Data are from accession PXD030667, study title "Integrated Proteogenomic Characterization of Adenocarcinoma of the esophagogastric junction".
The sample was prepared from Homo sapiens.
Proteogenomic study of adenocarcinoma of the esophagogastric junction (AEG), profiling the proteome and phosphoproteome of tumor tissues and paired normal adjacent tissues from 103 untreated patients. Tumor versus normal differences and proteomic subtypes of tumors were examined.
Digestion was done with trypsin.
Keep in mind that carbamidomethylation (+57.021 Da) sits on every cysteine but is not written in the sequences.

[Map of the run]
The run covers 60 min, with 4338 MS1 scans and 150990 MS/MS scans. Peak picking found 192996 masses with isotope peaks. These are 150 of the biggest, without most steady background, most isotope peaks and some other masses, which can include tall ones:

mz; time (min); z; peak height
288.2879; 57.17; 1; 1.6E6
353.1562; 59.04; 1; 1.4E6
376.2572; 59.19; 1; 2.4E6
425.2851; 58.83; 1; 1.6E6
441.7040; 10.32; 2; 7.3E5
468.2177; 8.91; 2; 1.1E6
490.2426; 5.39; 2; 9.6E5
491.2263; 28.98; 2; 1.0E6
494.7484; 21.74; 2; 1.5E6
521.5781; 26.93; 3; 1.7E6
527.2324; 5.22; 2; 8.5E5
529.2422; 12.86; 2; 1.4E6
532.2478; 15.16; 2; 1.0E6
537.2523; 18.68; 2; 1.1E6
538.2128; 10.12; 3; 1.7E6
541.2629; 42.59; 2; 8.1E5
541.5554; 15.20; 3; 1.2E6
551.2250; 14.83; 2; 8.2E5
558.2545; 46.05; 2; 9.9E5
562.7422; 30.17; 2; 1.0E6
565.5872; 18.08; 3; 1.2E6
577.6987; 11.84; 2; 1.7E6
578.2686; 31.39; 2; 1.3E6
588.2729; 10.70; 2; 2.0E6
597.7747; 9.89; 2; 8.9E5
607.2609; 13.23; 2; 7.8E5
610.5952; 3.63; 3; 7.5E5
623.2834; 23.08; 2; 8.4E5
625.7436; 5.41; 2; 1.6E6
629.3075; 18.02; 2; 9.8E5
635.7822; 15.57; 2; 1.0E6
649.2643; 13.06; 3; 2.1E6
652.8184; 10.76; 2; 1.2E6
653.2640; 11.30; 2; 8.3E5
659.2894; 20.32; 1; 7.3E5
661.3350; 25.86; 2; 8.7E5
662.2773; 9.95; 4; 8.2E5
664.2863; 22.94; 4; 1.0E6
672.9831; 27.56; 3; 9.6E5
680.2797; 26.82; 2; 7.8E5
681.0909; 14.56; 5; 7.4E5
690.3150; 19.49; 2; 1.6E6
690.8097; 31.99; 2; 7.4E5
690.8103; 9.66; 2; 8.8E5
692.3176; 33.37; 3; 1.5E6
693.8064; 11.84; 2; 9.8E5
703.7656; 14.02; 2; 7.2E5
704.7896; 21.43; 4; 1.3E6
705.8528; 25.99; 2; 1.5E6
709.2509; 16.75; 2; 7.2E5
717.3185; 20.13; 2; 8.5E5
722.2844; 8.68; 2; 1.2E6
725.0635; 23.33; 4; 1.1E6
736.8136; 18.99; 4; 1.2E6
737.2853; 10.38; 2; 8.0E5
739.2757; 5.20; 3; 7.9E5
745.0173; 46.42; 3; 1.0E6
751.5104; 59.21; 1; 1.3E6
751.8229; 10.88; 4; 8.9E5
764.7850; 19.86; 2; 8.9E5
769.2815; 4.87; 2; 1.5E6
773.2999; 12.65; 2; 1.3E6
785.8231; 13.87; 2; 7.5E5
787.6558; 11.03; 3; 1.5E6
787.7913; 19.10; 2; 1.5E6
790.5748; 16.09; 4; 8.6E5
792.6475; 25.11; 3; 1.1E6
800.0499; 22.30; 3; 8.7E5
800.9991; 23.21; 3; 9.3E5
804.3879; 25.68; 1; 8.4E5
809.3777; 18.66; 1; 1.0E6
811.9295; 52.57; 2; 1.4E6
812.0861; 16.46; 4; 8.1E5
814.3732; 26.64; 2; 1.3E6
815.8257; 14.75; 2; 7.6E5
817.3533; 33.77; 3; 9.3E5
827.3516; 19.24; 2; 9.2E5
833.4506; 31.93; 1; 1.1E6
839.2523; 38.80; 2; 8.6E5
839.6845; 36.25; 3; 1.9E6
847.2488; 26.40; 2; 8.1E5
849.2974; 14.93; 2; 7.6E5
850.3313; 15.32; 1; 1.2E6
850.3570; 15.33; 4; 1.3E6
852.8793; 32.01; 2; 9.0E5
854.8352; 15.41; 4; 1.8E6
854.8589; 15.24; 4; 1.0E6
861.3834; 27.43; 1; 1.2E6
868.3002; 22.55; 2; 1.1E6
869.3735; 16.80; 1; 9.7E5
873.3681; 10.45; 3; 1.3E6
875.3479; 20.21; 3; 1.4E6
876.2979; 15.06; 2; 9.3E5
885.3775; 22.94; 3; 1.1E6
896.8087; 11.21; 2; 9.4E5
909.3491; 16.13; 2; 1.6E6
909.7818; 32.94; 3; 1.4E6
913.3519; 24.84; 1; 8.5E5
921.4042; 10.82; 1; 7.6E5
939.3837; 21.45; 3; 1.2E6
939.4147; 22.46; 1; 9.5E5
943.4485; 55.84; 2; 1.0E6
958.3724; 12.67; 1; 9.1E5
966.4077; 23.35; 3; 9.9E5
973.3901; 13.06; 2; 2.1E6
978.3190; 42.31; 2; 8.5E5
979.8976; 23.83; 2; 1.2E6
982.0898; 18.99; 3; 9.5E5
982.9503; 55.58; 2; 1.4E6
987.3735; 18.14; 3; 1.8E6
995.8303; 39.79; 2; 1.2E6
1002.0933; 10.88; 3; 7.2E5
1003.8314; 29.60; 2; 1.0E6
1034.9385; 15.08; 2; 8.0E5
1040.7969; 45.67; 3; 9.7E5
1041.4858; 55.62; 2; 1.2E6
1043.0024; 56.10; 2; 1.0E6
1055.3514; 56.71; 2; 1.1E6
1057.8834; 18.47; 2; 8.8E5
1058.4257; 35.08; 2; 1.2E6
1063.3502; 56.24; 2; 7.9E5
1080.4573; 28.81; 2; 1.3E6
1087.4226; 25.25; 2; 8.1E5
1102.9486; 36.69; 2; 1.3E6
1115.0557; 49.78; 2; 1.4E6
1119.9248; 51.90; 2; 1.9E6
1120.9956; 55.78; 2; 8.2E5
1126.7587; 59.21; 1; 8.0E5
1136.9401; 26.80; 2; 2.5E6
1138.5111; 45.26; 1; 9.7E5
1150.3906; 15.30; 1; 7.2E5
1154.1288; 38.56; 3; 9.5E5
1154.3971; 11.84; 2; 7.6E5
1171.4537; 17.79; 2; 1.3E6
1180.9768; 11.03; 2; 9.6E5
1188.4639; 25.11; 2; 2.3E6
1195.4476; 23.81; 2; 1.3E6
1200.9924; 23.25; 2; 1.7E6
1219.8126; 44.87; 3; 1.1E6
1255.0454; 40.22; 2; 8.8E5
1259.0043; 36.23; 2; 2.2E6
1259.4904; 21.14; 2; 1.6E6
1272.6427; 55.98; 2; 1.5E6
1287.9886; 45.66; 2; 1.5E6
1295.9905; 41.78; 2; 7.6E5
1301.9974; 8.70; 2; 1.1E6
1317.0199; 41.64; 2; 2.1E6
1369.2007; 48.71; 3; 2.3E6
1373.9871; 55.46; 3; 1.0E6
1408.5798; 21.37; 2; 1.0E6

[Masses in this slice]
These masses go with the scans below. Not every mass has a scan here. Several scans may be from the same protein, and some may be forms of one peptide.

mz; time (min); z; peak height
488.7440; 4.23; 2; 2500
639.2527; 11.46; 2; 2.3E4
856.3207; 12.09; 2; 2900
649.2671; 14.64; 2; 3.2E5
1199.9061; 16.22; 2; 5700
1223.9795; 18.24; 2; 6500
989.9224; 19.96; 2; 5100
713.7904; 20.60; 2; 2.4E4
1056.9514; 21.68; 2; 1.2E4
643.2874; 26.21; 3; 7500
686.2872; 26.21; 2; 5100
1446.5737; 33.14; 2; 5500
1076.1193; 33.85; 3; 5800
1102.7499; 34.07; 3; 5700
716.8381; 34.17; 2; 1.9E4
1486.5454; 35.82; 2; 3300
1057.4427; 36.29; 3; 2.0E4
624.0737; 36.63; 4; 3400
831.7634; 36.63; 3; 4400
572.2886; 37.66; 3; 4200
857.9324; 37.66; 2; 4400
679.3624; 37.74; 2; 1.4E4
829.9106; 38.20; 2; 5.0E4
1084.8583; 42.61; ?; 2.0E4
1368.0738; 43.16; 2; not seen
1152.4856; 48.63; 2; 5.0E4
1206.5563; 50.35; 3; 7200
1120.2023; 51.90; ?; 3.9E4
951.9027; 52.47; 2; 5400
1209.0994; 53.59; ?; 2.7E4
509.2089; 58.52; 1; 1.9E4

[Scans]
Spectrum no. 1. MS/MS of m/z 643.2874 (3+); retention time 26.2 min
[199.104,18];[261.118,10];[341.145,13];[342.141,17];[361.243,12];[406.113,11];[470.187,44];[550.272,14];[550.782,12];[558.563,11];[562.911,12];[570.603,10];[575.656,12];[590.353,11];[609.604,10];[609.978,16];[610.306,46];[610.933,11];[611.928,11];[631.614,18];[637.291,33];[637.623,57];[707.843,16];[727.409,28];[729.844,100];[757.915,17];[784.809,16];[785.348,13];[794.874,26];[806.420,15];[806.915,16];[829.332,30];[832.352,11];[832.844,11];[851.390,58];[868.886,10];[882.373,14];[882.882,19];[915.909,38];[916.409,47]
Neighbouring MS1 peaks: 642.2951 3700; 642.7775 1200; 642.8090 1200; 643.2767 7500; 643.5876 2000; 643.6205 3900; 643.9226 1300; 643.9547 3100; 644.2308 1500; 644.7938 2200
Fragment assignments: 341.145 -> b3, 361.243 -> y3, 470.187 -> b4, 550.272 -> y9++, 590.353 -> y5, 637.291 -> precursor-H2O+++, 637.623 -> precursor-NH3+++, 727.409 -> y6, 729.844 -> y12++, 829.332 -> b7, 832.352 -> b14-NH3++, 851.390 -> y14++, 882.373 -> b15-H2O++, 882.882 -> b15-H2O++ 13C, 915.909 -> y15++, 916.409 -> y15++ 13C
Best match: PENEPFDEDQHTQITK
Conf.: near certain, 99%
Source protein: Phosphatidylinositol 3,4,5-trisphosphate 3-phosphatase and dual-specificity protein phosphatase PTEN (PTEN, P60484)

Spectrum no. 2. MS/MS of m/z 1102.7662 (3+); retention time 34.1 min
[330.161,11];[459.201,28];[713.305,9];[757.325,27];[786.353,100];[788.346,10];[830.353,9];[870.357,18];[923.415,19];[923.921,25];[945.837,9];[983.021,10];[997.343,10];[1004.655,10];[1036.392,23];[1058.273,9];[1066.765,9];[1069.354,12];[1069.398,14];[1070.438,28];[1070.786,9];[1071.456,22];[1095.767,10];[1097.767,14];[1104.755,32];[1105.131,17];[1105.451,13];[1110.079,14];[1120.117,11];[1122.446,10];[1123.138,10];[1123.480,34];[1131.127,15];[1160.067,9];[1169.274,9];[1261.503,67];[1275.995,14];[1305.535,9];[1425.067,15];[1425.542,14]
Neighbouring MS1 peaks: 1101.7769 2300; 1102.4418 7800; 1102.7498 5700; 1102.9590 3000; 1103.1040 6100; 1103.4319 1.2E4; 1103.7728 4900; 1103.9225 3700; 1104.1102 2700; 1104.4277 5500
Fragment assignments: 330.161 -> b3, 459.201 -> b4, 713.305 -> y12-H3PO4++, 757.325 -> b7, 945.837 -> y15++, 1123.480 -> b11-H2O
Best match: TVEEPSNPEASSSTSVT[Phospho]PDVS[Phospho]DNEPDHYR
Conf.: long shot, 20%
Competing matches: TVEEPSNPEASSSTS[Phospho]VTPDVS[Phospho]DNEPDHYR (long shot, 10%); TVEEPS[Phospho]NPEASSSTSVTPDVS[Phospho]DNEPDHYR (long shot, 5%); anything else (likely, 65%)
The doubt is over which residue is modified.
Source protein: Phosphatidylinositol 3,4,5-trisphosphate 3-phosphatase and dual-specificity protein phosphatase PTEN (PTEN, P60484), if the peptide is right

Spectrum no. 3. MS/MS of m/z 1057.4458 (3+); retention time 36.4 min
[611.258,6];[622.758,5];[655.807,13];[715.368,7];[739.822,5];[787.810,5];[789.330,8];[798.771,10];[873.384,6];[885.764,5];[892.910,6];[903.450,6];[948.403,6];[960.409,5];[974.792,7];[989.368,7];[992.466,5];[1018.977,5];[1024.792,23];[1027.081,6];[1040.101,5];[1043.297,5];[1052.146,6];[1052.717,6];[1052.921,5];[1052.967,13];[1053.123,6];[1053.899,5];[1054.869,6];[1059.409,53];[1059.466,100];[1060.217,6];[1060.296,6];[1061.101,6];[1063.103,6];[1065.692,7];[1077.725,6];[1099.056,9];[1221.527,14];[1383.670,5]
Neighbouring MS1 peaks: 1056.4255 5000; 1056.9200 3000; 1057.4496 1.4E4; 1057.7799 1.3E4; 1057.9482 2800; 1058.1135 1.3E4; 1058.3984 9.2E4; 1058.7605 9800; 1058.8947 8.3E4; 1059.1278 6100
Fragment assignments: 789.330 -> y13++, 1024.792 -> precursor-H3PO4+++
Best match: S[Phospho]TLESEKPGSPEAAETS[Phospho]PPSNIIDHCEK
Conf.: long shot, 10%
Competing matches: STLESEKPGS[Phospho]PEAAETS[Phospho]PPSNIIDHCEK (long shot, 10%); STLES[Phospho]EKPGSPEAAETS[Phospho]PPSNIIDHCEK (long shot, 5%); S[Phospho]TLESEKPGSPEAAETSPPS[Phospho]NIIDHCEK (long shot, 5%); anything else (likely, 70%)
The doubt is over which residue is modified.
Source protein: Remodeling and spacing factor 1 (RSF1, Q96T23), if the peptide is right

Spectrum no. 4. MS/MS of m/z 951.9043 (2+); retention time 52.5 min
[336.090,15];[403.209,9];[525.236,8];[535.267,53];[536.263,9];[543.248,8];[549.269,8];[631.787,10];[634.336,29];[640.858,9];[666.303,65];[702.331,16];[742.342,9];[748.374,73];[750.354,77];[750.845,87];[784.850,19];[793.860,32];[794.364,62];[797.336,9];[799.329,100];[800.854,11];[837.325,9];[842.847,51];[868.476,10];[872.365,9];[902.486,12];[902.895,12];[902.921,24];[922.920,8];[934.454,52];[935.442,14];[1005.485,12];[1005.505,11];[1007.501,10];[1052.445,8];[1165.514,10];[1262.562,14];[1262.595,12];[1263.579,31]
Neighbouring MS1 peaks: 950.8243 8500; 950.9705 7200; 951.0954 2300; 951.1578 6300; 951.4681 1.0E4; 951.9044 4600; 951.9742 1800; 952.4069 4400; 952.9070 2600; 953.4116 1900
Fragment assignments: 535.267 -> y4, 543.248 -> b6-H3PO4, 631.787 -> y10++, 634.336 -> y5, 666.303 -> y11-H3PO4++, 748.374 -> y6, 750.354 -> y13-H3PO4++, 793.860 -> y14-H3PO4++, 799.329 -> y13++, 842.847 -> y14++, 902.921 -> precursor-H3PO4++, 934.454 -> y7, 1005.485 -> y8, 1165.514 -> y9, 1262.562 -> y10
Best match: AFSPAS[Phospho]PCAWNVCVTR
Conf.: near certain, 99%
Source protein: Isoform 2 of Serine/threonine-protein phosphatase 6 regulatory subunit 2 (PPP6R2, O75170-2) (or a close relative)

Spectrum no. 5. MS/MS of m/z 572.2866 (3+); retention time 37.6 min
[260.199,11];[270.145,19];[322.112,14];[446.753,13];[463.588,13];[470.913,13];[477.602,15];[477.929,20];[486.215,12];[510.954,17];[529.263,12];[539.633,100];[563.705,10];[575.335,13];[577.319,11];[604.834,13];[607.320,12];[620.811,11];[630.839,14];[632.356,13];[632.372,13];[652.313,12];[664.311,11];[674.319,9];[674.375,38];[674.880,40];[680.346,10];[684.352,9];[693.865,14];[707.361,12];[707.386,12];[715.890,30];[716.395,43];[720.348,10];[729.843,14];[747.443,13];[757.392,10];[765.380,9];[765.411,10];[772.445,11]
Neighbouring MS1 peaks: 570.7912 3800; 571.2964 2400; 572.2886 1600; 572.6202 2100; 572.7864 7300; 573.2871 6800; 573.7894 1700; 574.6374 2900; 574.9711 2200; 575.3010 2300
Fragment assignments: 260.199 -> y2, 270.145 -> b3-H3PO4, 446.753 -> y7++, 539.633 -> precursor-H3PO4+++, 575.335 -> y9++, 632.356 -> y5, 674.375 -> y11++, 674.880 -> y11++ 13C, 715.890 -> y12-H3PO4++, 716.395 -> internal-PTKEFL
Best match: SVT[Phospho]PTKEFLKDEIK
Conf.: likely, 75%
Competing matches: S[Phospho]VTPTKEFLKDEIK (long shot, 15%)
The doubt is over which residue is modified.
Source protein: Remodeling and spacing factor 1 (RSF1, Q96T23)

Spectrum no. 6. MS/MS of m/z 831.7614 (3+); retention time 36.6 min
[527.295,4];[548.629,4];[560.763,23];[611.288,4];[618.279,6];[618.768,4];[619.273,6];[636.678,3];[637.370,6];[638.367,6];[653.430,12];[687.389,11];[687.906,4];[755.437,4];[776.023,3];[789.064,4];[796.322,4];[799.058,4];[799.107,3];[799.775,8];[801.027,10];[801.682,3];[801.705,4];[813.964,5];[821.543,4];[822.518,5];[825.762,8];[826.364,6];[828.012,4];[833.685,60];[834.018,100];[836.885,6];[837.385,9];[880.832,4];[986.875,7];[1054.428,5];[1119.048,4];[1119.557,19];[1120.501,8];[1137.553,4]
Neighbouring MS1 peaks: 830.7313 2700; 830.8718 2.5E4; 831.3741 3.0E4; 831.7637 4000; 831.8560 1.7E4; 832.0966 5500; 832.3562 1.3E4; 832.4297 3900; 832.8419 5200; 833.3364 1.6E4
Fragment assignments: 560.763 -> y10++, 611.288 -> y11++, 653.430 -> b6, 687.389 -> b14++, 789.064 -> y23+++, 799.107 -> precursor-H3PO4+++, 825.762 -> precursor-H2O+++, 836.885 -> y16++, 837.385 -> y16++ 13C, 1119.048 -> y22++
Best match: KKPSVLPAPPEGATPTS[Phospho]PVGHFAK
Conf.: toss-up, 55%
Competing matches: KKPSVLPAPPEGATPT[Phospho]SPVGHFAK (long shot, 5%); anything else (toss-up, 40%)
The doubt is over which residue is modified.
Source protein: Forkhead box protein O4 (FOXO4, P98177), if the peptide is right

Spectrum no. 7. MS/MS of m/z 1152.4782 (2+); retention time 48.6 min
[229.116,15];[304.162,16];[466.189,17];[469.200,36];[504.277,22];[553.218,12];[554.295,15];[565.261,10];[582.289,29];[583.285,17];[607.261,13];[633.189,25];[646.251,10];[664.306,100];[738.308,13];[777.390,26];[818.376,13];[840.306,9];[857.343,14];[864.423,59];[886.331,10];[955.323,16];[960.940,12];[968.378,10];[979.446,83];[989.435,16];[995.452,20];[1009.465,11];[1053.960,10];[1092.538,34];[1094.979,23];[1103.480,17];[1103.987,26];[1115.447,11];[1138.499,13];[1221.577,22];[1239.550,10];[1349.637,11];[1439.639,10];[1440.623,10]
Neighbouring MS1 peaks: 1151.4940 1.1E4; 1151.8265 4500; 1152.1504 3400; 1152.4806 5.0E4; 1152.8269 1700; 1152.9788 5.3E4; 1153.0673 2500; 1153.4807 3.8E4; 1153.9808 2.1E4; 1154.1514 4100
Fragment assignments: 229.116 -> b2, 304.162 -> y2, 469.200 -> b5-H3PO4, 504.277 -> y4, 582.289 -> b6-H3PO4, 664.306 -> y5, 777.390 -> y6, 857.343 -> b8-H3PO4, 864.423 -> y7, 955.323 -> b8, 979.446 -> y8, 989.435 -> y17-H3PO4++, 1053.960 -> y18-H3PO4++, 1092.538 -> y9, 1103.480 -> precursor-H3PO4++, 1103.987 -> precursor-H3PO4++ 13C, 1221.577 -> y10, 1349.637 -> y11
Best match: VENGS[Phospho]LCDQEIDSICSIER
Conf.: near certain, 99%
Source protein: Phosphatidylinositol 3,4,5-trisphosphate 3-phosphatase and dual-specificity protein phosphatase PTEN (PTEN, P60484)

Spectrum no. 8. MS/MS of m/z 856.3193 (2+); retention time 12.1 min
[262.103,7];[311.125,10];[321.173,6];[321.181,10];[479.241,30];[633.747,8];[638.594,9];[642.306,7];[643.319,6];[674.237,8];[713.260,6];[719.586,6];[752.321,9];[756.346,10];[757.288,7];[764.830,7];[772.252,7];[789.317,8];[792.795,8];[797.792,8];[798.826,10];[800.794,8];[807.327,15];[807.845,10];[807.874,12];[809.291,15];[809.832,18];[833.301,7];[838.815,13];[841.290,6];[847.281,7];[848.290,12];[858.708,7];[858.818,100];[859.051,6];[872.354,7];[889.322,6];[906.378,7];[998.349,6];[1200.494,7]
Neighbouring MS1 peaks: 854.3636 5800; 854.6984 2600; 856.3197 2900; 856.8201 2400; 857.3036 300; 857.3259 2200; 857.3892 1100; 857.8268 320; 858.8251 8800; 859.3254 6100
Fragment assignments: 321.173 -> y3, 479.241 -> y5, 642.306 -> y6, 756.346 -> y7, 807.327 -> precursor-H3PO4++, 1200.494 -> y12
Best match: EGSAS[Phospho]GDSGQNYSASSK
Conf.: toss-up, 45%
Competing matches: EGS[Phospho]ASGDSGQNYSASSK (long shot, 35%); EGSASGDS[Phospho]GQNYSASSK (long shot, 10%)
The doubt is over which residue is modified.
Source protein: Intraflagellar transport protein 88 homolog (IFT88, Q13099)

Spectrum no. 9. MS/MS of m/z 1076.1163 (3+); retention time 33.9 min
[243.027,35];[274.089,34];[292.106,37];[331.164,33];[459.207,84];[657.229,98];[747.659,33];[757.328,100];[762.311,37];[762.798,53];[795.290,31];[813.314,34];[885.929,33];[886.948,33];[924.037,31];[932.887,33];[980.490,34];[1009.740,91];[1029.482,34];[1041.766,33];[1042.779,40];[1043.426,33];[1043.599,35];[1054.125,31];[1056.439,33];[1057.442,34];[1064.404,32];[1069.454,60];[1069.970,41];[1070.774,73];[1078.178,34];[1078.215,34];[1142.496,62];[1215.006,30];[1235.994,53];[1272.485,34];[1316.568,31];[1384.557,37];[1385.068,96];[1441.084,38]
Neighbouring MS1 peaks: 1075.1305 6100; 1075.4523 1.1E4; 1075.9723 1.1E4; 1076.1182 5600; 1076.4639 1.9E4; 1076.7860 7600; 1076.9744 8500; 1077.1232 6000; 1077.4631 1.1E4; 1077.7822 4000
Fragment assignments: 459.207 -> b4, 757.328 -> b7, 1043.426 -> y18++, 1384.557 -> y25++, 1385.068 -> y25++ 13C
Best match: TVEEPSNPEASSSTSVT[Phospho]PDVSDNEPDHYR
Conf.: long shot, 15%
Competing matches: TVEEPSNPEASSSTSVTPDVS[Phospho]DNEPDHYR (long shot, 15%); TVEEPSNPEASSSTSVTPDVSDNEPDHY[Phospho]R (long shot, 15%); TVEEPSNPEASSSTS[Phospho]VTPDVSDNEPDHYR (long shot, 5%); anything else (toss-up, 50%)
The doubt is over which residue is modified.
Source protein: Phosphatidylinositol 3,4,5-trisphosphate 3-phosphatase and dual-specificity protein phosphatase PTEN (PTEN, P60484), if the peptide is right

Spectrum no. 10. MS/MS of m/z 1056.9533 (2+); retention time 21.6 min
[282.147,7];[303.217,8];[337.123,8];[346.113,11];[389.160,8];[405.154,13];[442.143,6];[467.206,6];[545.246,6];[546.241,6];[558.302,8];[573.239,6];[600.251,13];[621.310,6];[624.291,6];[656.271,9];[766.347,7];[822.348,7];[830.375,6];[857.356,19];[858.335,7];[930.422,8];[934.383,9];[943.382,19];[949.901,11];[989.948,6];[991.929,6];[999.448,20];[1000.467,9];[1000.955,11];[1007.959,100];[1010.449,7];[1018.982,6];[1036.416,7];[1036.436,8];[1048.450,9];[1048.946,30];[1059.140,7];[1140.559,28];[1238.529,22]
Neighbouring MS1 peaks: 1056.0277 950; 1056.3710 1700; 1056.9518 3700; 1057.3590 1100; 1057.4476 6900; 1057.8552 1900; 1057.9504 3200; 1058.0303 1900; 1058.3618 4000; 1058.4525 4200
Fragment assignments: 346.113 -> internal-CGQ, 545.246 -> a5, 573.239 -> b5, 656.271 -> y5, 857.356 -> b8-H2O, 858.335 -> b8-NH3, 930.422 -> y8-H3PO4, 934.383 -> y16-H2O++, 943.382 -> y16++, 1007.959 -> precursor-H3PO4++, 1140.559 -> y10-H3PO4, 1238.529 -> y10
Best match: NLCGQSSQPLNEEGS[Phospho]EKR
Conf.: very likely, 90%
Source protein: Transmembrane protein 176B (TMEM176B, Q3YBM2)

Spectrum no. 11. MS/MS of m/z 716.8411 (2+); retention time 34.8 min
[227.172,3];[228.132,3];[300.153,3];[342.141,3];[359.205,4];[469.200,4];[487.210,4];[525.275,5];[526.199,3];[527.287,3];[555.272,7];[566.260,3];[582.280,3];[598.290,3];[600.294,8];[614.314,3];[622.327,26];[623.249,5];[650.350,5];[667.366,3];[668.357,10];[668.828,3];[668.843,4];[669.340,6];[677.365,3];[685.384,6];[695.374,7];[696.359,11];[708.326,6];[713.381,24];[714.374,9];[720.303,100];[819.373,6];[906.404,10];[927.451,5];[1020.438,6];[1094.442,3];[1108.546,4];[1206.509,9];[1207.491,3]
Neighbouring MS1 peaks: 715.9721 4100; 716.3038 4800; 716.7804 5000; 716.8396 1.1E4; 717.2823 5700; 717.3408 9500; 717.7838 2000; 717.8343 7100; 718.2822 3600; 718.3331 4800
Fragment assignments: 227.172 -> b2, 300.153 -> internal-LGE, 359.205 -> y3, 525.275 -> y5-H3PO4, 526.199 -> y4, 527.287 -> b5, 614.314 -> b6, 622.327 -> y6-H3PO4, 623.249 -> y5, 685.384 -> a7, 695.374 -> b7-H2O, 696.359 -> b7-NH3, 708.326 -> precursor-NH3++, 713.381 -> b7, 720.303 -> y6, 819.373 -> y7, 906.404 -> y8, 1020.438 -> y9, 1108.546 -> y11-H3PO4, 1206.509 -> y11
Best match: LLGENSVPPS[Phospho]PSR
Conf.: very likely, 95%
Source protein: Transmembrane protein 176B (TMEM176B, Q3YBM2)

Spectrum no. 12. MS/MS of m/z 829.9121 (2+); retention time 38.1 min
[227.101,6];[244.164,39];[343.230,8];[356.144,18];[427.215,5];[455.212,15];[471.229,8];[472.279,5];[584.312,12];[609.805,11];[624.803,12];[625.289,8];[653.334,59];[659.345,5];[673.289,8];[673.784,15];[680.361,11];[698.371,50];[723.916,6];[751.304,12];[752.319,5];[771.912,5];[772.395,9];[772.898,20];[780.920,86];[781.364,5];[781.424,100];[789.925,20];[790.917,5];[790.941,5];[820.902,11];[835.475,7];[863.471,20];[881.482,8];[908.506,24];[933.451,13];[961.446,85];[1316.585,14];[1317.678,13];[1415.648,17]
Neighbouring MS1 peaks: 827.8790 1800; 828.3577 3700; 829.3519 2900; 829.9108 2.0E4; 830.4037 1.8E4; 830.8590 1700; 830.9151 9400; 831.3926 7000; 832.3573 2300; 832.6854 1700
Fragment assignments: 227.101 -> internal-PE, 244.164 -> y2, 343.230 -> y3, 356.144 -> internal-PEE, 455.212 -> internal-PEEV, 471.229 -> b4, 472.279 -> y4, 584.312 -> b5, 609.805 -> b11-H3PO4++, 653.334 -> b6-H3PO4, 659.345 -> b12-H3PO4++, 680.361 -> y6-H2O, 698.371 -> y6, 751.304 -> b6, 772.395 -> y13++, 780.920 -> precursor-H3PO4++, 781.424 -> precursor-H3PO4++ 13C, 820.902 -> precursor-H2O++, 863.471 -> b8-H3PO4, 908.506 -> y8, 933.451 -> a8, 961.446 -> b8, 1316.585 -> b11, 1317.678 -> b12-H3PO4, 1415.648 -> b12
Best match: DAQRLS[Phospho]PIPEEVPK
Conf.: near certain, 99%
Source protein: Remodeling and spacing factor 1 (RSF1, Q96T23)

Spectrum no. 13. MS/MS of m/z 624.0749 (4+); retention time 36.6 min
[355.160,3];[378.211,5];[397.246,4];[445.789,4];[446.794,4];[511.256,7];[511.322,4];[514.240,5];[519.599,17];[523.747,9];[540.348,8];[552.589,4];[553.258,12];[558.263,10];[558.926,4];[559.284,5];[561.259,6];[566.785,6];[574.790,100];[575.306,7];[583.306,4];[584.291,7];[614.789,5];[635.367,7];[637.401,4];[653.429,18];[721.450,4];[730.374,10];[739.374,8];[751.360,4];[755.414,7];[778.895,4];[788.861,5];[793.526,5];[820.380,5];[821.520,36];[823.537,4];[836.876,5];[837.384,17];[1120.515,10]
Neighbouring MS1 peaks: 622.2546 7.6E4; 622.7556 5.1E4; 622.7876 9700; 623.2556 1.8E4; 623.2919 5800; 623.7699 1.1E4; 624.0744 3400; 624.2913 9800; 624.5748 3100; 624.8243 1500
Fragment assignments: 355.160 -> internal-PEGA, 378.211 -> y7++, 540.348 -> b5, 553.258 -> internal-PPEGAT, 558.263 -> y16+++, 653.429 -> b6, 739.374 -> y15-H3PO4++, 755.414 -> y7, 793.526 -> a8, 821.520 -> b8, 836.876 -> y16++, 1120.515 -> y10
Best match: KKPSVLPAPPEGATPTS[Phospho]PVGHFAK
Conf.: likely, 80%
Competing matches: KKPSVLPAPPEGATPT[Phospho]SPVGHFAK (long shot, 5%); KKPSVLPAPPEGAT[Phospho]PTSPVGHFAK (long shot, 5%)
The doubt is over which residue is modified.
Source protein: Forkhead box protein O4 (FOXO4, P98177)

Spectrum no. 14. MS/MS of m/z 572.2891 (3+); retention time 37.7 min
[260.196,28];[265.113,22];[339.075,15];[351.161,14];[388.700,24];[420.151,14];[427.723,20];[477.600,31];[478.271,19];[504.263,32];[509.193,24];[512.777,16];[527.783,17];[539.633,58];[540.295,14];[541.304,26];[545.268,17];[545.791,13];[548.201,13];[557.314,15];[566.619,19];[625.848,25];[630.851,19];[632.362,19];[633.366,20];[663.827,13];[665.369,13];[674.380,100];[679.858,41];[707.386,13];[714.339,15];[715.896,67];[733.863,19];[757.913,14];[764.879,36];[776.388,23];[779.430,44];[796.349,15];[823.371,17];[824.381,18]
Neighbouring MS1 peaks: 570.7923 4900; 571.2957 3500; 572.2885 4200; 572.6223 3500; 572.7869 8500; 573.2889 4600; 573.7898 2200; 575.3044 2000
Fragment assignments: 260.196 -> y2, 504.263 -> y4, 539.633 -> precursor-H3PO4+++, 548.201 -> b5-H2O, 557.314 -> b10-H3PO4++, 566.619 -> precursor-NH3+++, 625.848 -> y10++, 632.362 -> y5, 663.827 -> b11++, 665.369 -> y11-H2O++, 674.380 -> y11++, 715.896 -> y12-H3PO4++, 764.879 -> y12++, 823.371 -> b7, 824.381 -> b7 13C
Best match: SVT[Phospho]PTKEFLKDEIK
Conf.: very likely, 95%
Source protein: Remodeling and spacing factor 1 (RSF1, Q96T23)

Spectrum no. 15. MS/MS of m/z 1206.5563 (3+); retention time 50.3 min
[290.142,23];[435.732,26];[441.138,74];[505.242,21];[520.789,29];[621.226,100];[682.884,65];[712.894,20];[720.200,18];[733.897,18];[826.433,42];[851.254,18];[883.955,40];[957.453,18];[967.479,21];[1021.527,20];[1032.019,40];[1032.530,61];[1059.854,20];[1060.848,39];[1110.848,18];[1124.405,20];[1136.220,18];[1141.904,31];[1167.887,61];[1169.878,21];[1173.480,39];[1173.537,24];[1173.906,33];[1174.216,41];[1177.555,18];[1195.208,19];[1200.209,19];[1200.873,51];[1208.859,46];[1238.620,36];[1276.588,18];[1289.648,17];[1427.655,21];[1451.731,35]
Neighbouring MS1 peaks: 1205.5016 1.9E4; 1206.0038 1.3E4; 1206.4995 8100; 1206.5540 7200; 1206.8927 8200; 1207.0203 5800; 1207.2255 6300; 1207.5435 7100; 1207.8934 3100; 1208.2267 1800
Fragment assignments: 290.142 -> y2, 435.732 -> y7++, 441.138 -> b4, 520.789 -> y9++, 621.226 -> b6-H3PO4, 682.884 -> y12++, 826.433 -> y15++, 883.955 -> y16++, 1032.019 -> y19++, 1032.530 -> y19++ 13C, 1124.405 -> b10-H2O, 1173.906 -> precursor-H3PO4+++, 1200.873 -> precursor-NH3+++, 1238.620 -> y24++
Best match: T[Phospho]ASTPT[Phospho]PPQTGGGLEPQAN[Deamidated]GETPQVAVIVRPDDR
Conf.: very likely, 90%
Source protein: Eukaryotic translation initiation factor 4 gamma 1 (EIF4G1, Q04637)

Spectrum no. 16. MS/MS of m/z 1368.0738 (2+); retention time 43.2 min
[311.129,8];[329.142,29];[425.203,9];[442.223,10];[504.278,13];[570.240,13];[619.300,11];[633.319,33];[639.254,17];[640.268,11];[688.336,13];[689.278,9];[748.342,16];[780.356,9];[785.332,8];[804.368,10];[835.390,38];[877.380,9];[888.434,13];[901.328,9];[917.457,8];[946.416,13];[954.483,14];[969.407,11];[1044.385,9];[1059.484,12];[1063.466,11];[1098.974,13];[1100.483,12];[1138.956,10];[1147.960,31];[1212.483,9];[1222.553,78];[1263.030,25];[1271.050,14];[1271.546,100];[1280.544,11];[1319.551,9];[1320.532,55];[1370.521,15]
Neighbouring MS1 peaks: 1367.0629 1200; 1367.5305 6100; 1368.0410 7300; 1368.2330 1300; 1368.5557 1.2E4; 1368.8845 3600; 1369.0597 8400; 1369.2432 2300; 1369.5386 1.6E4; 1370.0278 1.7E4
Fragment assignments: 946.416 -> b9, 1044.385 -> y9
Best match: LLGDSDSEEEQKEAASSGDDS[Phospho]GRDR picked at isotope +2
Conf.: long shot, 35%
Competing matches: LLGDSDSEEEQKEAASS[Phospho]GDDSGRDR picked at isotope +2 (long shot, 10%); LLGDSDSEEEQKEAAS[Phospho]SGDDSGRDR picked at isotope +2 (long shot, 5%); anything else (toss-up, 50%)
The doubt is over which residue is modified.
Source protein: HIRA-interacting protein 3 (HIRIP3, Q9BW71), if the peptide is right

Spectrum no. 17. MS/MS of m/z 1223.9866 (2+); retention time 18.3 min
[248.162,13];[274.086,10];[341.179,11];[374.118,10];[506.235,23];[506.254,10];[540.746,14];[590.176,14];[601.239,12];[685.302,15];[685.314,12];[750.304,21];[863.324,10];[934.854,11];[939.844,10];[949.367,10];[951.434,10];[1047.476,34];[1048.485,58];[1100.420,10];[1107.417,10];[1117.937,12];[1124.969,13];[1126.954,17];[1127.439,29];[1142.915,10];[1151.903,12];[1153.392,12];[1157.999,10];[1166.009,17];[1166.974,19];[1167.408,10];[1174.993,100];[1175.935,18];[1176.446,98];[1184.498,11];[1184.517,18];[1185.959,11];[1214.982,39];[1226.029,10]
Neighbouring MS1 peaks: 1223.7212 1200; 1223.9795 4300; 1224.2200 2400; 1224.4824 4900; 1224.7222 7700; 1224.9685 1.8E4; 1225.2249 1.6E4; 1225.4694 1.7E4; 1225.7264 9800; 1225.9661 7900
Fragment assignments: 248.162 -> y2, 374.118 -> internal-EDE, 506.254 -> y4, 750.304 -> y6, 1047.476 -> y9, 1100.420 -> b19++, 1166.974 -> y20++, 1174.993 -> precursor-H3PO4++, 1214.982 -> precursor-H2O++
Best match: NSSQQDNSSRES[Phospho]PSLEDEETK
Conf.: toss-up, 50%
Competing matches: NSSQQDNSS[Phospho]RESPSLEDEETK (long shot, 15%); NSSQQDNS[Phospho]SRESPSLEDEETK (long shot, 10%); NS[Phospho]SQQDNSSRESPSLEDEETK (long shot, 10%); anything else (long shot, 15%)
The doubt is over which residue is modified.
Source protein: Remodeling and spacing factor 1 (RSF1, Q96T23)

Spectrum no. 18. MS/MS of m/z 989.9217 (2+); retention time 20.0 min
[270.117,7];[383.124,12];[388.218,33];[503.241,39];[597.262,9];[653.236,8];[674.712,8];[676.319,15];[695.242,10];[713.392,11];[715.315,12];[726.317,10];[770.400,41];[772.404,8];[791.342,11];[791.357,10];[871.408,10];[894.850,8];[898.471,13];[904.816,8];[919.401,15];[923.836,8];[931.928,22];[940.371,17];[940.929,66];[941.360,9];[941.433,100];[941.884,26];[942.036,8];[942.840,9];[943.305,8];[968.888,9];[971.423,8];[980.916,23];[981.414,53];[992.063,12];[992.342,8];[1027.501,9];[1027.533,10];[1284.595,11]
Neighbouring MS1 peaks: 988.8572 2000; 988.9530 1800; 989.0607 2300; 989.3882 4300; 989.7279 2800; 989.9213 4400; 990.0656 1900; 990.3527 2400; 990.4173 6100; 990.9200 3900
Fragment assignments: no assignments
Best match: no peptide assigned

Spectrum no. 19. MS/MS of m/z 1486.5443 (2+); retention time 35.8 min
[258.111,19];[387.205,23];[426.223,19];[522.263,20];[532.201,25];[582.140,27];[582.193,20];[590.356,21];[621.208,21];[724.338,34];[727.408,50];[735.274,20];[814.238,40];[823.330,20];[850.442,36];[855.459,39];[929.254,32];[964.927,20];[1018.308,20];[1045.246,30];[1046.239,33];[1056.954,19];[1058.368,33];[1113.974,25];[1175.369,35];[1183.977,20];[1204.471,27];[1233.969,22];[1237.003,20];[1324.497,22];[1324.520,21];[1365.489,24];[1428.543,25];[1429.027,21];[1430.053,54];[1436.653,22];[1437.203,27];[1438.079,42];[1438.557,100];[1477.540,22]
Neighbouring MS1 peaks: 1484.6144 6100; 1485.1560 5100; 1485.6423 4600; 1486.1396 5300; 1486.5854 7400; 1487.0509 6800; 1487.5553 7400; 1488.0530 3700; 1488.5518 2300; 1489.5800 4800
Fragment assignments: 590.356 -> y5, 727.408 -> y6, 855.459 -> y7, 1045.246 -> b8, 1113.974 -> y19-H3PO4++, 1204.471 -> y20-H2O++, 1477.540 -> precursor-H2O++
Best match: YS[Phospho]DTTDS[Phospho]DPENEPFDEDQHTQITK
Conf.: long shot, 35%
Competing matches: YSDTT[Phospho]DS[Phospho]DPENEPFDEDQHTQITK (long shot, 10%); YSDT[Phospho]TDS[Phospho]DPENEPFDEDQHTQITK (long shot, 5%); anything else (toss-up, 50%)
The doubt is over which residue is modified.
Source protein: Phosphatidylinositol 3,4,5-trisphosphate 3-phosphatase and dual-specificity protein phosphatase PTEN (PTEN, P60484), if the peptide is right

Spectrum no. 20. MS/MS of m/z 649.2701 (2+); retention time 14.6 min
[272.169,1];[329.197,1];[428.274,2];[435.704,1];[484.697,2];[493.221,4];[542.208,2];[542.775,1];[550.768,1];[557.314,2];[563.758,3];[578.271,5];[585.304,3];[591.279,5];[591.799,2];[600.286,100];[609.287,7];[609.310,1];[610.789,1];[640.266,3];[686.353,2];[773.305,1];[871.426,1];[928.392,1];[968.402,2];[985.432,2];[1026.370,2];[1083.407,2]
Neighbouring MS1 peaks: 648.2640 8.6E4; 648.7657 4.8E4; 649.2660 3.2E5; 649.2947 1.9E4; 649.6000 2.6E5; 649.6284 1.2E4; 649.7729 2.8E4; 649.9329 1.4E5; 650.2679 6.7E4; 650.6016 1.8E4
Fragment assignments: 272.169 -> y2, 428.274 -> y3, 435.704 -> y7-H3PO4++, 484.697 -> y7++, 493.221 -> y8-H3PO4++, 542.208 -> y8++, 557.314 -> y4, 600.286 -> precursor-H3PO4++, 640.266 -> precursor-H2O++, 686.353 -> y5, 928.392 -> b8-H3PO4, 968.402 -> y7, 985.432 -> y8-H3PO4, 1026.370 -> b8, 1083.407 -> y8
Best match: TLDS[Phospho]DEERPR
Conf.: near certain, 99%
Source protein: HIRA-interacting protein 3 (HIRIP3, Q9BW71)

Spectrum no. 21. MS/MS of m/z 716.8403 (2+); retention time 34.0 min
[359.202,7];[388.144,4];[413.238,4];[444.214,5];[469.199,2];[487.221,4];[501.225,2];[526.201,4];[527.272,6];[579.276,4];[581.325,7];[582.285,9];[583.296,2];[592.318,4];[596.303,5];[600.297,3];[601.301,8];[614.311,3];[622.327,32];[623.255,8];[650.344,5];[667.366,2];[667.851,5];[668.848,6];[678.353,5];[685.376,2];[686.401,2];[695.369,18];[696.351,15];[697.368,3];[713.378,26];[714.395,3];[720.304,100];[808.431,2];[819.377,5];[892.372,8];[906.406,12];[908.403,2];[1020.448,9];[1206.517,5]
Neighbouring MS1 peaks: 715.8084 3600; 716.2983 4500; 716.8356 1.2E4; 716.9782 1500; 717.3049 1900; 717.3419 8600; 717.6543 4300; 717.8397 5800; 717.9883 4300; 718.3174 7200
Same precursor as scan 11. Shared peaks include that scan's y3, y4, y5, y6, y7, y8, y9 and y11.
Fragment assignments: 359.202 -> y3, 388.144 -> internal-GENS, 413.238 -> b4, 526.201 -> y4, 596.303 -> b6-H2O, 614.311 -> b6, 622.327 -> y6-H3PO4, 623.255 -> y5, 667.851 -> precursor-H3PO4++, 695.369 -> b7-H2O, 696.351 -> b7-NH3, 713.378 -> b7, 720.304 -> y6, 808.431 -> y8-H3PO4, 819.377 -> y7, 906.406 -> y8, 1020.448 -> y9, 1206.517 -> y11
Best match: LLGENSVPPS[Phospho]PSR
Conf.: near certain, 98%
Source protein: Transmembrane protein 176B (TMEM176B, Q3YBM2)

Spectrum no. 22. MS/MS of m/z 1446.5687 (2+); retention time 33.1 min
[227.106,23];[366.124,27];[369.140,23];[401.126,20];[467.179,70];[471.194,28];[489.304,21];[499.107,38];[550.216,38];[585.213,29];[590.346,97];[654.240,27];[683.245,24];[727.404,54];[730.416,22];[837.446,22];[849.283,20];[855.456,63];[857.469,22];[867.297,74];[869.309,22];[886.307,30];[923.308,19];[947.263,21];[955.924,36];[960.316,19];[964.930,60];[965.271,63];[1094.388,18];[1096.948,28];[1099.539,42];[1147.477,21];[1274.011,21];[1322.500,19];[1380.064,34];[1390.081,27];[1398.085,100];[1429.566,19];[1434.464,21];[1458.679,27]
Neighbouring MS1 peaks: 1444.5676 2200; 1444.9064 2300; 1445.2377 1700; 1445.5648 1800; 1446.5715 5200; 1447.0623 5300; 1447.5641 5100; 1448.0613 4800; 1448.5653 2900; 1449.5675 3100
Compared with scan 1, the neutral mass is about 964.28 Da heavier. The peaks in common include that scan's y5 and y6. Moved by the same mass: scan 1's b4 to 1434.464 (b12 here).
Fragment assignments: 366.124 -> b3, 467.179 -> b4, 489.304 -> y4, 499.107 -> internal-TDS[Phospho]D, 550.216 -> b5-H2O, 590.346 -> y5, 683.245 -> b6, 727.404 -> y6, 837.446 -> y7-H2O, 855.456 -> y7, 867.297 -> b8-H3PO4, 947.263 -> b8-H2O, 955.924 -> y16-NH3++, 965.271 -> b8, 1096.948 -> y18-NH3++, 1099.539 -> y9, 1274.011 -> b22-H3PO4++, 1434.464 -> b12, 1458.679 -> y12
Best match: YSDTTDS[Phospho]DPENEPFDEDQHTQITK
Conf.: likely, 80%
Competing matches: YSDTT[Phospho]DSDPENEPFDEDQHTQITK (long shot, 5%); anything else (long shot, 15%)
The doubt is over which residue is modified.
Source protein: Phosphatidylinositol 3,4,5-trisphosphate 3-phosphatase and dual-specificity protein phosphatase PTEN (PTEN, P60484)

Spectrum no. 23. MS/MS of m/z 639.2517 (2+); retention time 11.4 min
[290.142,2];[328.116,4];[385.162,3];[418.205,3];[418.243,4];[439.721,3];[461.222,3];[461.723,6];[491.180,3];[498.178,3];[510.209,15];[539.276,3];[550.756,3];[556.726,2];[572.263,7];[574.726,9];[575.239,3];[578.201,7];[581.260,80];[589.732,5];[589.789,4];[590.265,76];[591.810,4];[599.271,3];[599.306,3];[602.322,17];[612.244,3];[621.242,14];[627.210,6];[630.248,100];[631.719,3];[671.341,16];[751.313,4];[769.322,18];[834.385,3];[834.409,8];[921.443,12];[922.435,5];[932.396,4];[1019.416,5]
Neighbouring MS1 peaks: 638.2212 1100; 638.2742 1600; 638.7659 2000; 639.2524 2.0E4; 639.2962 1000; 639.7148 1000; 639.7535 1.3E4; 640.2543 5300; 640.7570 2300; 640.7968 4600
Fragment assignments: 290.142 -> y2, 328.116 -> b3-H2O, 385.162 -> y6++, 418.243 -> y3, 461.222 -> y8-H3PO4++, 491.180 -> b4-H2O, 510.209 -> y8++, 574.726 -> y9++, 578.201 -> b5-H3PO4, 590.265 -> precursor-H3PO4++, 602.322 -> y5, 630.248 -> precursor-H2O++, 671.341 -> y6-H3PO4, 751.313 -> y6-H2O, 769.322 -> y6, 834.409 -> y7-H3PO4, 921.443 -> y8-H3PO4, 932.396 -> y7, 1019.416 -> y8
Best match: EESYS[Phospho]PSKDR
Conf.: near certain, 99%
Source protein: Remodeling and spacing factor 1 (RSF1, Q96T23)

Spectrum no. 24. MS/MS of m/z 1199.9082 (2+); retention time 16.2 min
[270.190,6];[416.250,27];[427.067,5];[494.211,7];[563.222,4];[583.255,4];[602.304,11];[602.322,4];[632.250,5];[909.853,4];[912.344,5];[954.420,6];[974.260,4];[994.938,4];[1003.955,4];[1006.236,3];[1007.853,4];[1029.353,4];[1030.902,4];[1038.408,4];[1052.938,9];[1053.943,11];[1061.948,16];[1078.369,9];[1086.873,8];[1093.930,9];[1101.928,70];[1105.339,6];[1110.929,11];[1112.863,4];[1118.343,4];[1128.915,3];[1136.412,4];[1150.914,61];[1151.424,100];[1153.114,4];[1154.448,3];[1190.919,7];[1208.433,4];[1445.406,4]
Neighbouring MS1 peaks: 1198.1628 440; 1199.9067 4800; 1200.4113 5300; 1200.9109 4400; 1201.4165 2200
Fragment assignments: 270.190 -> b2, 416.250 -> y4, 494.211 -> b4, 602.322 -> y6, 954.420 -> y9, 1112.863 -> y19-H2O++, 1118.343 -> b19-NH3++, 1150.914 -> precursor-H3PO4++, 1151.424 -> precursor-H3PO4++ 13C, 1190.919 -> precursor-H2O++, 1445.406 -> b11
Best match: RLS[Phospho]GS[Phospho]S[Phospho]EDEEDS[Phospho]GKGEPTAK
Conf.: long shot, 35%
Competing matches: anything else (likely, 65%)
Source protein: HIRA-interacting protein 3 (HIRIP3, Q9BW71), if the peptide is right

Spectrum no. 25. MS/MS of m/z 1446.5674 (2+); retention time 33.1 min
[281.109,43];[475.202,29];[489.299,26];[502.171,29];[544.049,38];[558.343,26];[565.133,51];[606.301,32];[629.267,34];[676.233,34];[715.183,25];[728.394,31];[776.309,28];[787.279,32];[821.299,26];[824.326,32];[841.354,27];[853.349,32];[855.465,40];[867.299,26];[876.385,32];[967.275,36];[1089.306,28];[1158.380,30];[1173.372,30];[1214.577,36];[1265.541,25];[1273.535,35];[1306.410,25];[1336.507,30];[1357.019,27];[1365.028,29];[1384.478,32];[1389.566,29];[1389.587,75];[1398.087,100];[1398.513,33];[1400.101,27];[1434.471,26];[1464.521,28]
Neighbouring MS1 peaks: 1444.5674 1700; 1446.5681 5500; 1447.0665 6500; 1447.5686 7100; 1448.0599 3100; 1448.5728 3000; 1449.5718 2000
Fragment assignments: 489.299 -> y4, 855.465 -> y7, 867.299 -> b8-H3PO4, 1173.372 -> b10-H2O, 1214.577 -> y10, 1336.507 -> b12-H3PO4, 1365.028 -> y23++, 1434.471 -> b12
Best match: YSDTTDS[Phospho]DPENEPFDEDQHTQITK
Conf.: toss-up, 40%
Competing matches: YS[Phospho]DTTDSDPENEPFDEDQHTQITK (long shot, 25%); YSDT[Phospho]TDSDPENEPFDEDQHTQITK (long shot, 10%); YSDTT[Phospho]DSDPENEPFDEDQHTQITK (long shot, 10%); anything else (long shot, 15%)
The doubt is over which residue is modified.
Source protein: Phosphatidylinositol 3,4,5-trisphosphate 3-phosphatase and dual-specificity protein phosphatase PTEN (PTEN, P60484)

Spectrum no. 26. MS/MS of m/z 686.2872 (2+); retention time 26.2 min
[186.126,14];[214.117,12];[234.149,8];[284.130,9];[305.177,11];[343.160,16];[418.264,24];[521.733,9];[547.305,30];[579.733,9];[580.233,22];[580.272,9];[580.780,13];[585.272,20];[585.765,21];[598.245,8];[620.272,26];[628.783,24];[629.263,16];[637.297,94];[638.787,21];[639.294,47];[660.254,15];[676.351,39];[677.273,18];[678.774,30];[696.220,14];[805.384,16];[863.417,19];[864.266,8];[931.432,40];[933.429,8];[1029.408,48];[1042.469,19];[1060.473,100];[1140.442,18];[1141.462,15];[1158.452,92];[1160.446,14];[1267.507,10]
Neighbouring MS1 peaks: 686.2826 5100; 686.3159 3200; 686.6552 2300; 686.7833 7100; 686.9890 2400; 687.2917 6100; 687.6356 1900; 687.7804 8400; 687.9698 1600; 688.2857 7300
Fragment assignments: 186.126 -> a2, 214.117 -> b2, 305.177 -> y3, 343.160 -> b3, 418.264 -> y4, 547.305 -> y5, 579.733 -> y10++, 580.272 -> y11-H3PO4++, 598.245 -> b6-H3PO4, 629.263 -> y11++, 637.297 -> precursor-H3PO4++, 676.351 -> y6, 677.273 -> precursor-H2O++, 696.220 -> b6, 805.384 -> y7, 931.432 -> y9-H3PO4, 1029.408 -> y9, 1060.473 -> y10-H3PO4, 1140.442 -> y10-H2O, 1158.452 -> y10
Best match: NVES[Phospho]GEEELASK
Conf.: near certain, 99%
Source protein: Serine/threonine-protein phosphatase PGAM5, mitochondrial (PGAM5, Q96HS1)

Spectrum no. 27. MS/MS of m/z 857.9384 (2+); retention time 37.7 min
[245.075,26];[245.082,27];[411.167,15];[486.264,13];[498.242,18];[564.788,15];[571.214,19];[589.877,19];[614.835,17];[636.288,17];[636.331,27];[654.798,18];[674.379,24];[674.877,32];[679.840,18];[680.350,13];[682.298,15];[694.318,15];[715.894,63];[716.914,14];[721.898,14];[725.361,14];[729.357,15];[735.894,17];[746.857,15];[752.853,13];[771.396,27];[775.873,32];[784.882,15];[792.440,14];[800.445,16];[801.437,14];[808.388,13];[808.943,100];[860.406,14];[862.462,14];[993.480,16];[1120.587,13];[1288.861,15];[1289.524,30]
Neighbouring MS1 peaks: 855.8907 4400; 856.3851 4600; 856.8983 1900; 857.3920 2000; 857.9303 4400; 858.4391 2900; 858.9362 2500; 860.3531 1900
Fragment assignments: 486.264 -> y4-H2O, 614.835 -> b11-H3PO4++, 674.379 -> y11++, 674.877 -> y11++ 13C, 694.318 -> b6, 715.894 -> y12-H3PO4++, 735.894 -> b13-H3PO4++, 775.873 -> b13-H2O++, 784.882 -> b13++, 808.943 -> precursor-H3PO4++
Best match: SVT[Phospho]PTKEFLKDEIK
Conf.: likely, 80%
Competing matches: S[Phospho]VTPTKEFLKDEIK (long shot, 5%)
The doubt is over which residue is modified.
Source protein: Remodeling and spacing factor 1 (RSF1, Q96T23)

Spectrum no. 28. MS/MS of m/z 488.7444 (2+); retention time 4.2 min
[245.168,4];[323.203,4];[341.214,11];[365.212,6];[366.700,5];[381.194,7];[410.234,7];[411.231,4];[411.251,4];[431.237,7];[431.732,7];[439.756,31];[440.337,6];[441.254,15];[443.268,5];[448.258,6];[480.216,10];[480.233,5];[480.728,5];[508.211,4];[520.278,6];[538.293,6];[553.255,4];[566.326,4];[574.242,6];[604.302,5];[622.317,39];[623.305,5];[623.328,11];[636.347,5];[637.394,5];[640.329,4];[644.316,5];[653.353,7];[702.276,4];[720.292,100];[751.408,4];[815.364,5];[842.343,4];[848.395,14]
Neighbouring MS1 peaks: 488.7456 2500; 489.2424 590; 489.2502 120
Fragment assignments: 341.214 -> y3, 366.700 -> b7-H3PO4++, 410.234 -> y4-H3PO4, 439.756 -> precursor-H3PO4++, 480.233 -> precursor-NH3++, 508.211 -> y4, 538.293 -> b5-H3PO4, 622.317 -> y6-H3PO4, 702.276 -> y6-H2O, 720.292 -> y6, 848.395 -> y7
Best match: KKPDS[Phospho]PPK
Conf.: near certain, 98%
Source protein: Remodeling and spacing factor 1 (RSF1, Q96T23)

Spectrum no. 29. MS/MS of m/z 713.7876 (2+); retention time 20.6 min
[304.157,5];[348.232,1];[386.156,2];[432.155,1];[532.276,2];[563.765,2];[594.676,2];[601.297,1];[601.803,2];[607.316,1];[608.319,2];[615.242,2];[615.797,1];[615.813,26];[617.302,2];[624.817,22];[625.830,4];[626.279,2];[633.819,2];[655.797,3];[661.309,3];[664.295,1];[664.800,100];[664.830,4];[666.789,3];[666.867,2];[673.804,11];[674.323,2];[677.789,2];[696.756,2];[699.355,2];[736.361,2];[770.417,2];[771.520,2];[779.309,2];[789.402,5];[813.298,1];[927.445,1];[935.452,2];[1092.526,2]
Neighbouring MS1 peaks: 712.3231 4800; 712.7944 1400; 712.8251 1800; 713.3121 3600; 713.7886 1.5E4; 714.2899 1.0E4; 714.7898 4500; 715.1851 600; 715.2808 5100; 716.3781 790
Fragment assignments: 304.157 -> y2, 532.276 -> y4, 661.309 -> y5, 664.800 -> precursor-H3PO4++, 789.402 -> y6
Best match: RS[Phospho]FS[Phospho]KEVEER
Conf.: very likely, 90%
Source protein: Eukaryotic translation initiation factor 4 gamma 1 (EIF4G1, Q04637)

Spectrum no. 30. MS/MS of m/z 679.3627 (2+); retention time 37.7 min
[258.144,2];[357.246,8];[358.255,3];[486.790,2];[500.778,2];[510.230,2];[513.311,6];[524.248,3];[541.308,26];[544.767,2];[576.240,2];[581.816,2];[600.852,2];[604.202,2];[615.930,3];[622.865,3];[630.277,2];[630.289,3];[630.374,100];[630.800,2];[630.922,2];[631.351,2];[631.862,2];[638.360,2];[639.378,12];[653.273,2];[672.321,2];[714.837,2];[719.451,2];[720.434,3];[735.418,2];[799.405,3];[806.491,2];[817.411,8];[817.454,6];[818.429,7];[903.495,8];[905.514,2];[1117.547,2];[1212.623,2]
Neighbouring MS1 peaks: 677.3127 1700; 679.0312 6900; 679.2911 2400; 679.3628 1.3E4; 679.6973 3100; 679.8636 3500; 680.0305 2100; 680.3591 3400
Fragment assignments: 357.246 -> y3, 500.778 -> b10-H3PO4++, 513.311 -> a5, 524.248 -> y4, 541.308 -> b5, 630.374 -> precursor-H3PO4++, 638.360 -> b6, 719.451 -> y7-H3PO4, 735.418 -> b7, 799.405 -> y7-H2O, 817.411 -> y7, 817.454 -> b8-NH3, 903.495 -> b9-H3PO4
Best match: REAALPPVS[Phospho]PLK
Conf.: near certain, 99%
Source protein: Eukaryotic translation initiation factor 4 gamma 1 (EIF4G1, Q04637)

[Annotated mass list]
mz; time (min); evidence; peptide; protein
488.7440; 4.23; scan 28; KKPDS[Phospho]PPK; RSF1
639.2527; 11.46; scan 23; EESYS[Phospho]PSKDR; RSF1
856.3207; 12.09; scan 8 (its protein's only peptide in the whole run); EGSAS[Phospho]GDSGQNYSASSK (site uncertain); IFT88 (rests on one peptide)
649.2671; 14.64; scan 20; TLDS[Phospho]DEERPR; HIRIP3
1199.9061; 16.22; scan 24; RLS[Phospho]GS[Phospho]S[Phospho]EDEEDS[Phospho]GKGEPTAK (only a guess); HIRIP3, if the peptide is right
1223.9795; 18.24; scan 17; NSSQQDNSSRES[Phospho]PSLEDEETK (site uncertain); RSF1
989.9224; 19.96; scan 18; not assigned; -
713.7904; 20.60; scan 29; RS[Phospho]FS[Phospho]KEVEER; EIF4G1
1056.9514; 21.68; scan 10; NLCGQSSQPLNEEGS[Phospho]EKR; TMEM176B
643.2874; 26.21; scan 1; PENEPFDEDQHTQITK; PTEN
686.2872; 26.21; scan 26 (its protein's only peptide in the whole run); NVES[Phospho]GEEELASK; PGAM5 (rests on one peptide)
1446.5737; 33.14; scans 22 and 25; YSDTTDS[Phospho]DPENEPFDEDQHTQITK (site uncertain); PTEN
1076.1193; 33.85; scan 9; TVEEPSNPEASSSTSVT[Phospho]PDVSDNEPDHYR (only a guess); PTEN, if the peptide is right
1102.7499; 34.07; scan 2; TVEEPSNPEASSSTSVT[Phospho]PDVS[Phospho]DNEPDHYR (only a guess); PTEN, if the peptide is right
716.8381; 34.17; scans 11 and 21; LLGENSVPPS[Phospho]PSR; TMEM176B
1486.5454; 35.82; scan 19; YS[Phospho]DTTDS[Phospho]DPENEPFDEDQHTQITK (only a guess); PTEN, if the peptide is right
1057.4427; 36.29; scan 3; S[Phospho]TLESEKPGSPEAAETS[Phospho]PPSNIIDHCEK (only a guess); RSF1, if the peptide is right
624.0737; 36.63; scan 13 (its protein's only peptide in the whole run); KKPSVLPAPPEGATPTS[Phospho]PVGHFAK (site uncertain); FOXO4 (rests on one peptide)
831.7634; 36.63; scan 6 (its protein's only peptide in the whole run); KKPSVLPAPPEGATPTS[Phospho]PVGHFAK (uncertain); FOXO4, if the peptide is right (rests on one peptide)
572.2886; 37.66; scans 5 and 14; SVT[Phospho]PTKEFLKDEIK; RSF1
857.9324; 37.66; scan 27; SVT[Phospho]PTKEFLKDEIK (site uncertain); RSF1
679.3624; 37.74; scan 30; REAALPPVS[Phospho]PLK; EIF4G1
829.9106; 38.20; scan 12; DAQRLS[Phospho]PIPEEVPK; RSF1
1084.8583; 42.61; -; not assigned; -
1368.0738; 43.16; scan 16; LLGDSDSEEEQKEAASSGDDS[Phospho]GRDR picked at isotope +2 (only a guess); HIRIP3, if the peptide is right
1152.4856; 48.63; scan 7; VENGS[Phospho]LCDQEIDSICSIER; PTEN
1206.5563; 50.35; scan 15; T[Phospho]ASTPT[Phospho]PPQTGGGLEPQAN[Deamidated]GETPQVAVIVRPDDR; EIF4G1
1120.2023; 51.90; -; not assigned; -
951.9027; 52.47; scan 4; AFSPAS[Phospho]PCAWNVCVTR; PPP6R2 (or a close relative)
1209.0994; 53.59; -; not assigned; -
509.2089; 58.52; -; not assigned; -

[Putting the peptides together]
- Scans 1, 7, 22 and 25: 3 peptides of Phosphatidylinositol 3,4,5-trisphosphate 3-phosphatase and dual-specificity protein phosphatase PTEN (PTEN, P60484). These scans cover residues 290-308 and 379-402 of its 403 residues. Scans 2, 9 and 19 may belong here too.
- Scans 5, 12, 14, 17, 23, 27 and 28: 5 peptides of Remodeling and spacing factor 1 (RSF1, Q96T23). These scans cover residues 216-236, 406-419, 469-478, 599-612 and 744-751 of its 1441 residues. Scan 3 may belong here too.
- Scans 10, 11 and 21: 2 peptides of Transmembrane protein 176B (TMEM176B, Q3YBM2). These scans cover residues 231-261 of its 270 residues.
- Scans 15, 29 and 30: 3 peptides of Eukaryotic translation initiation factor 4 gamma 1 (EIF4G1, Q04637). These scans cover residues 202-235, 1184-1193 and 1223-1234 of its 1599 residues.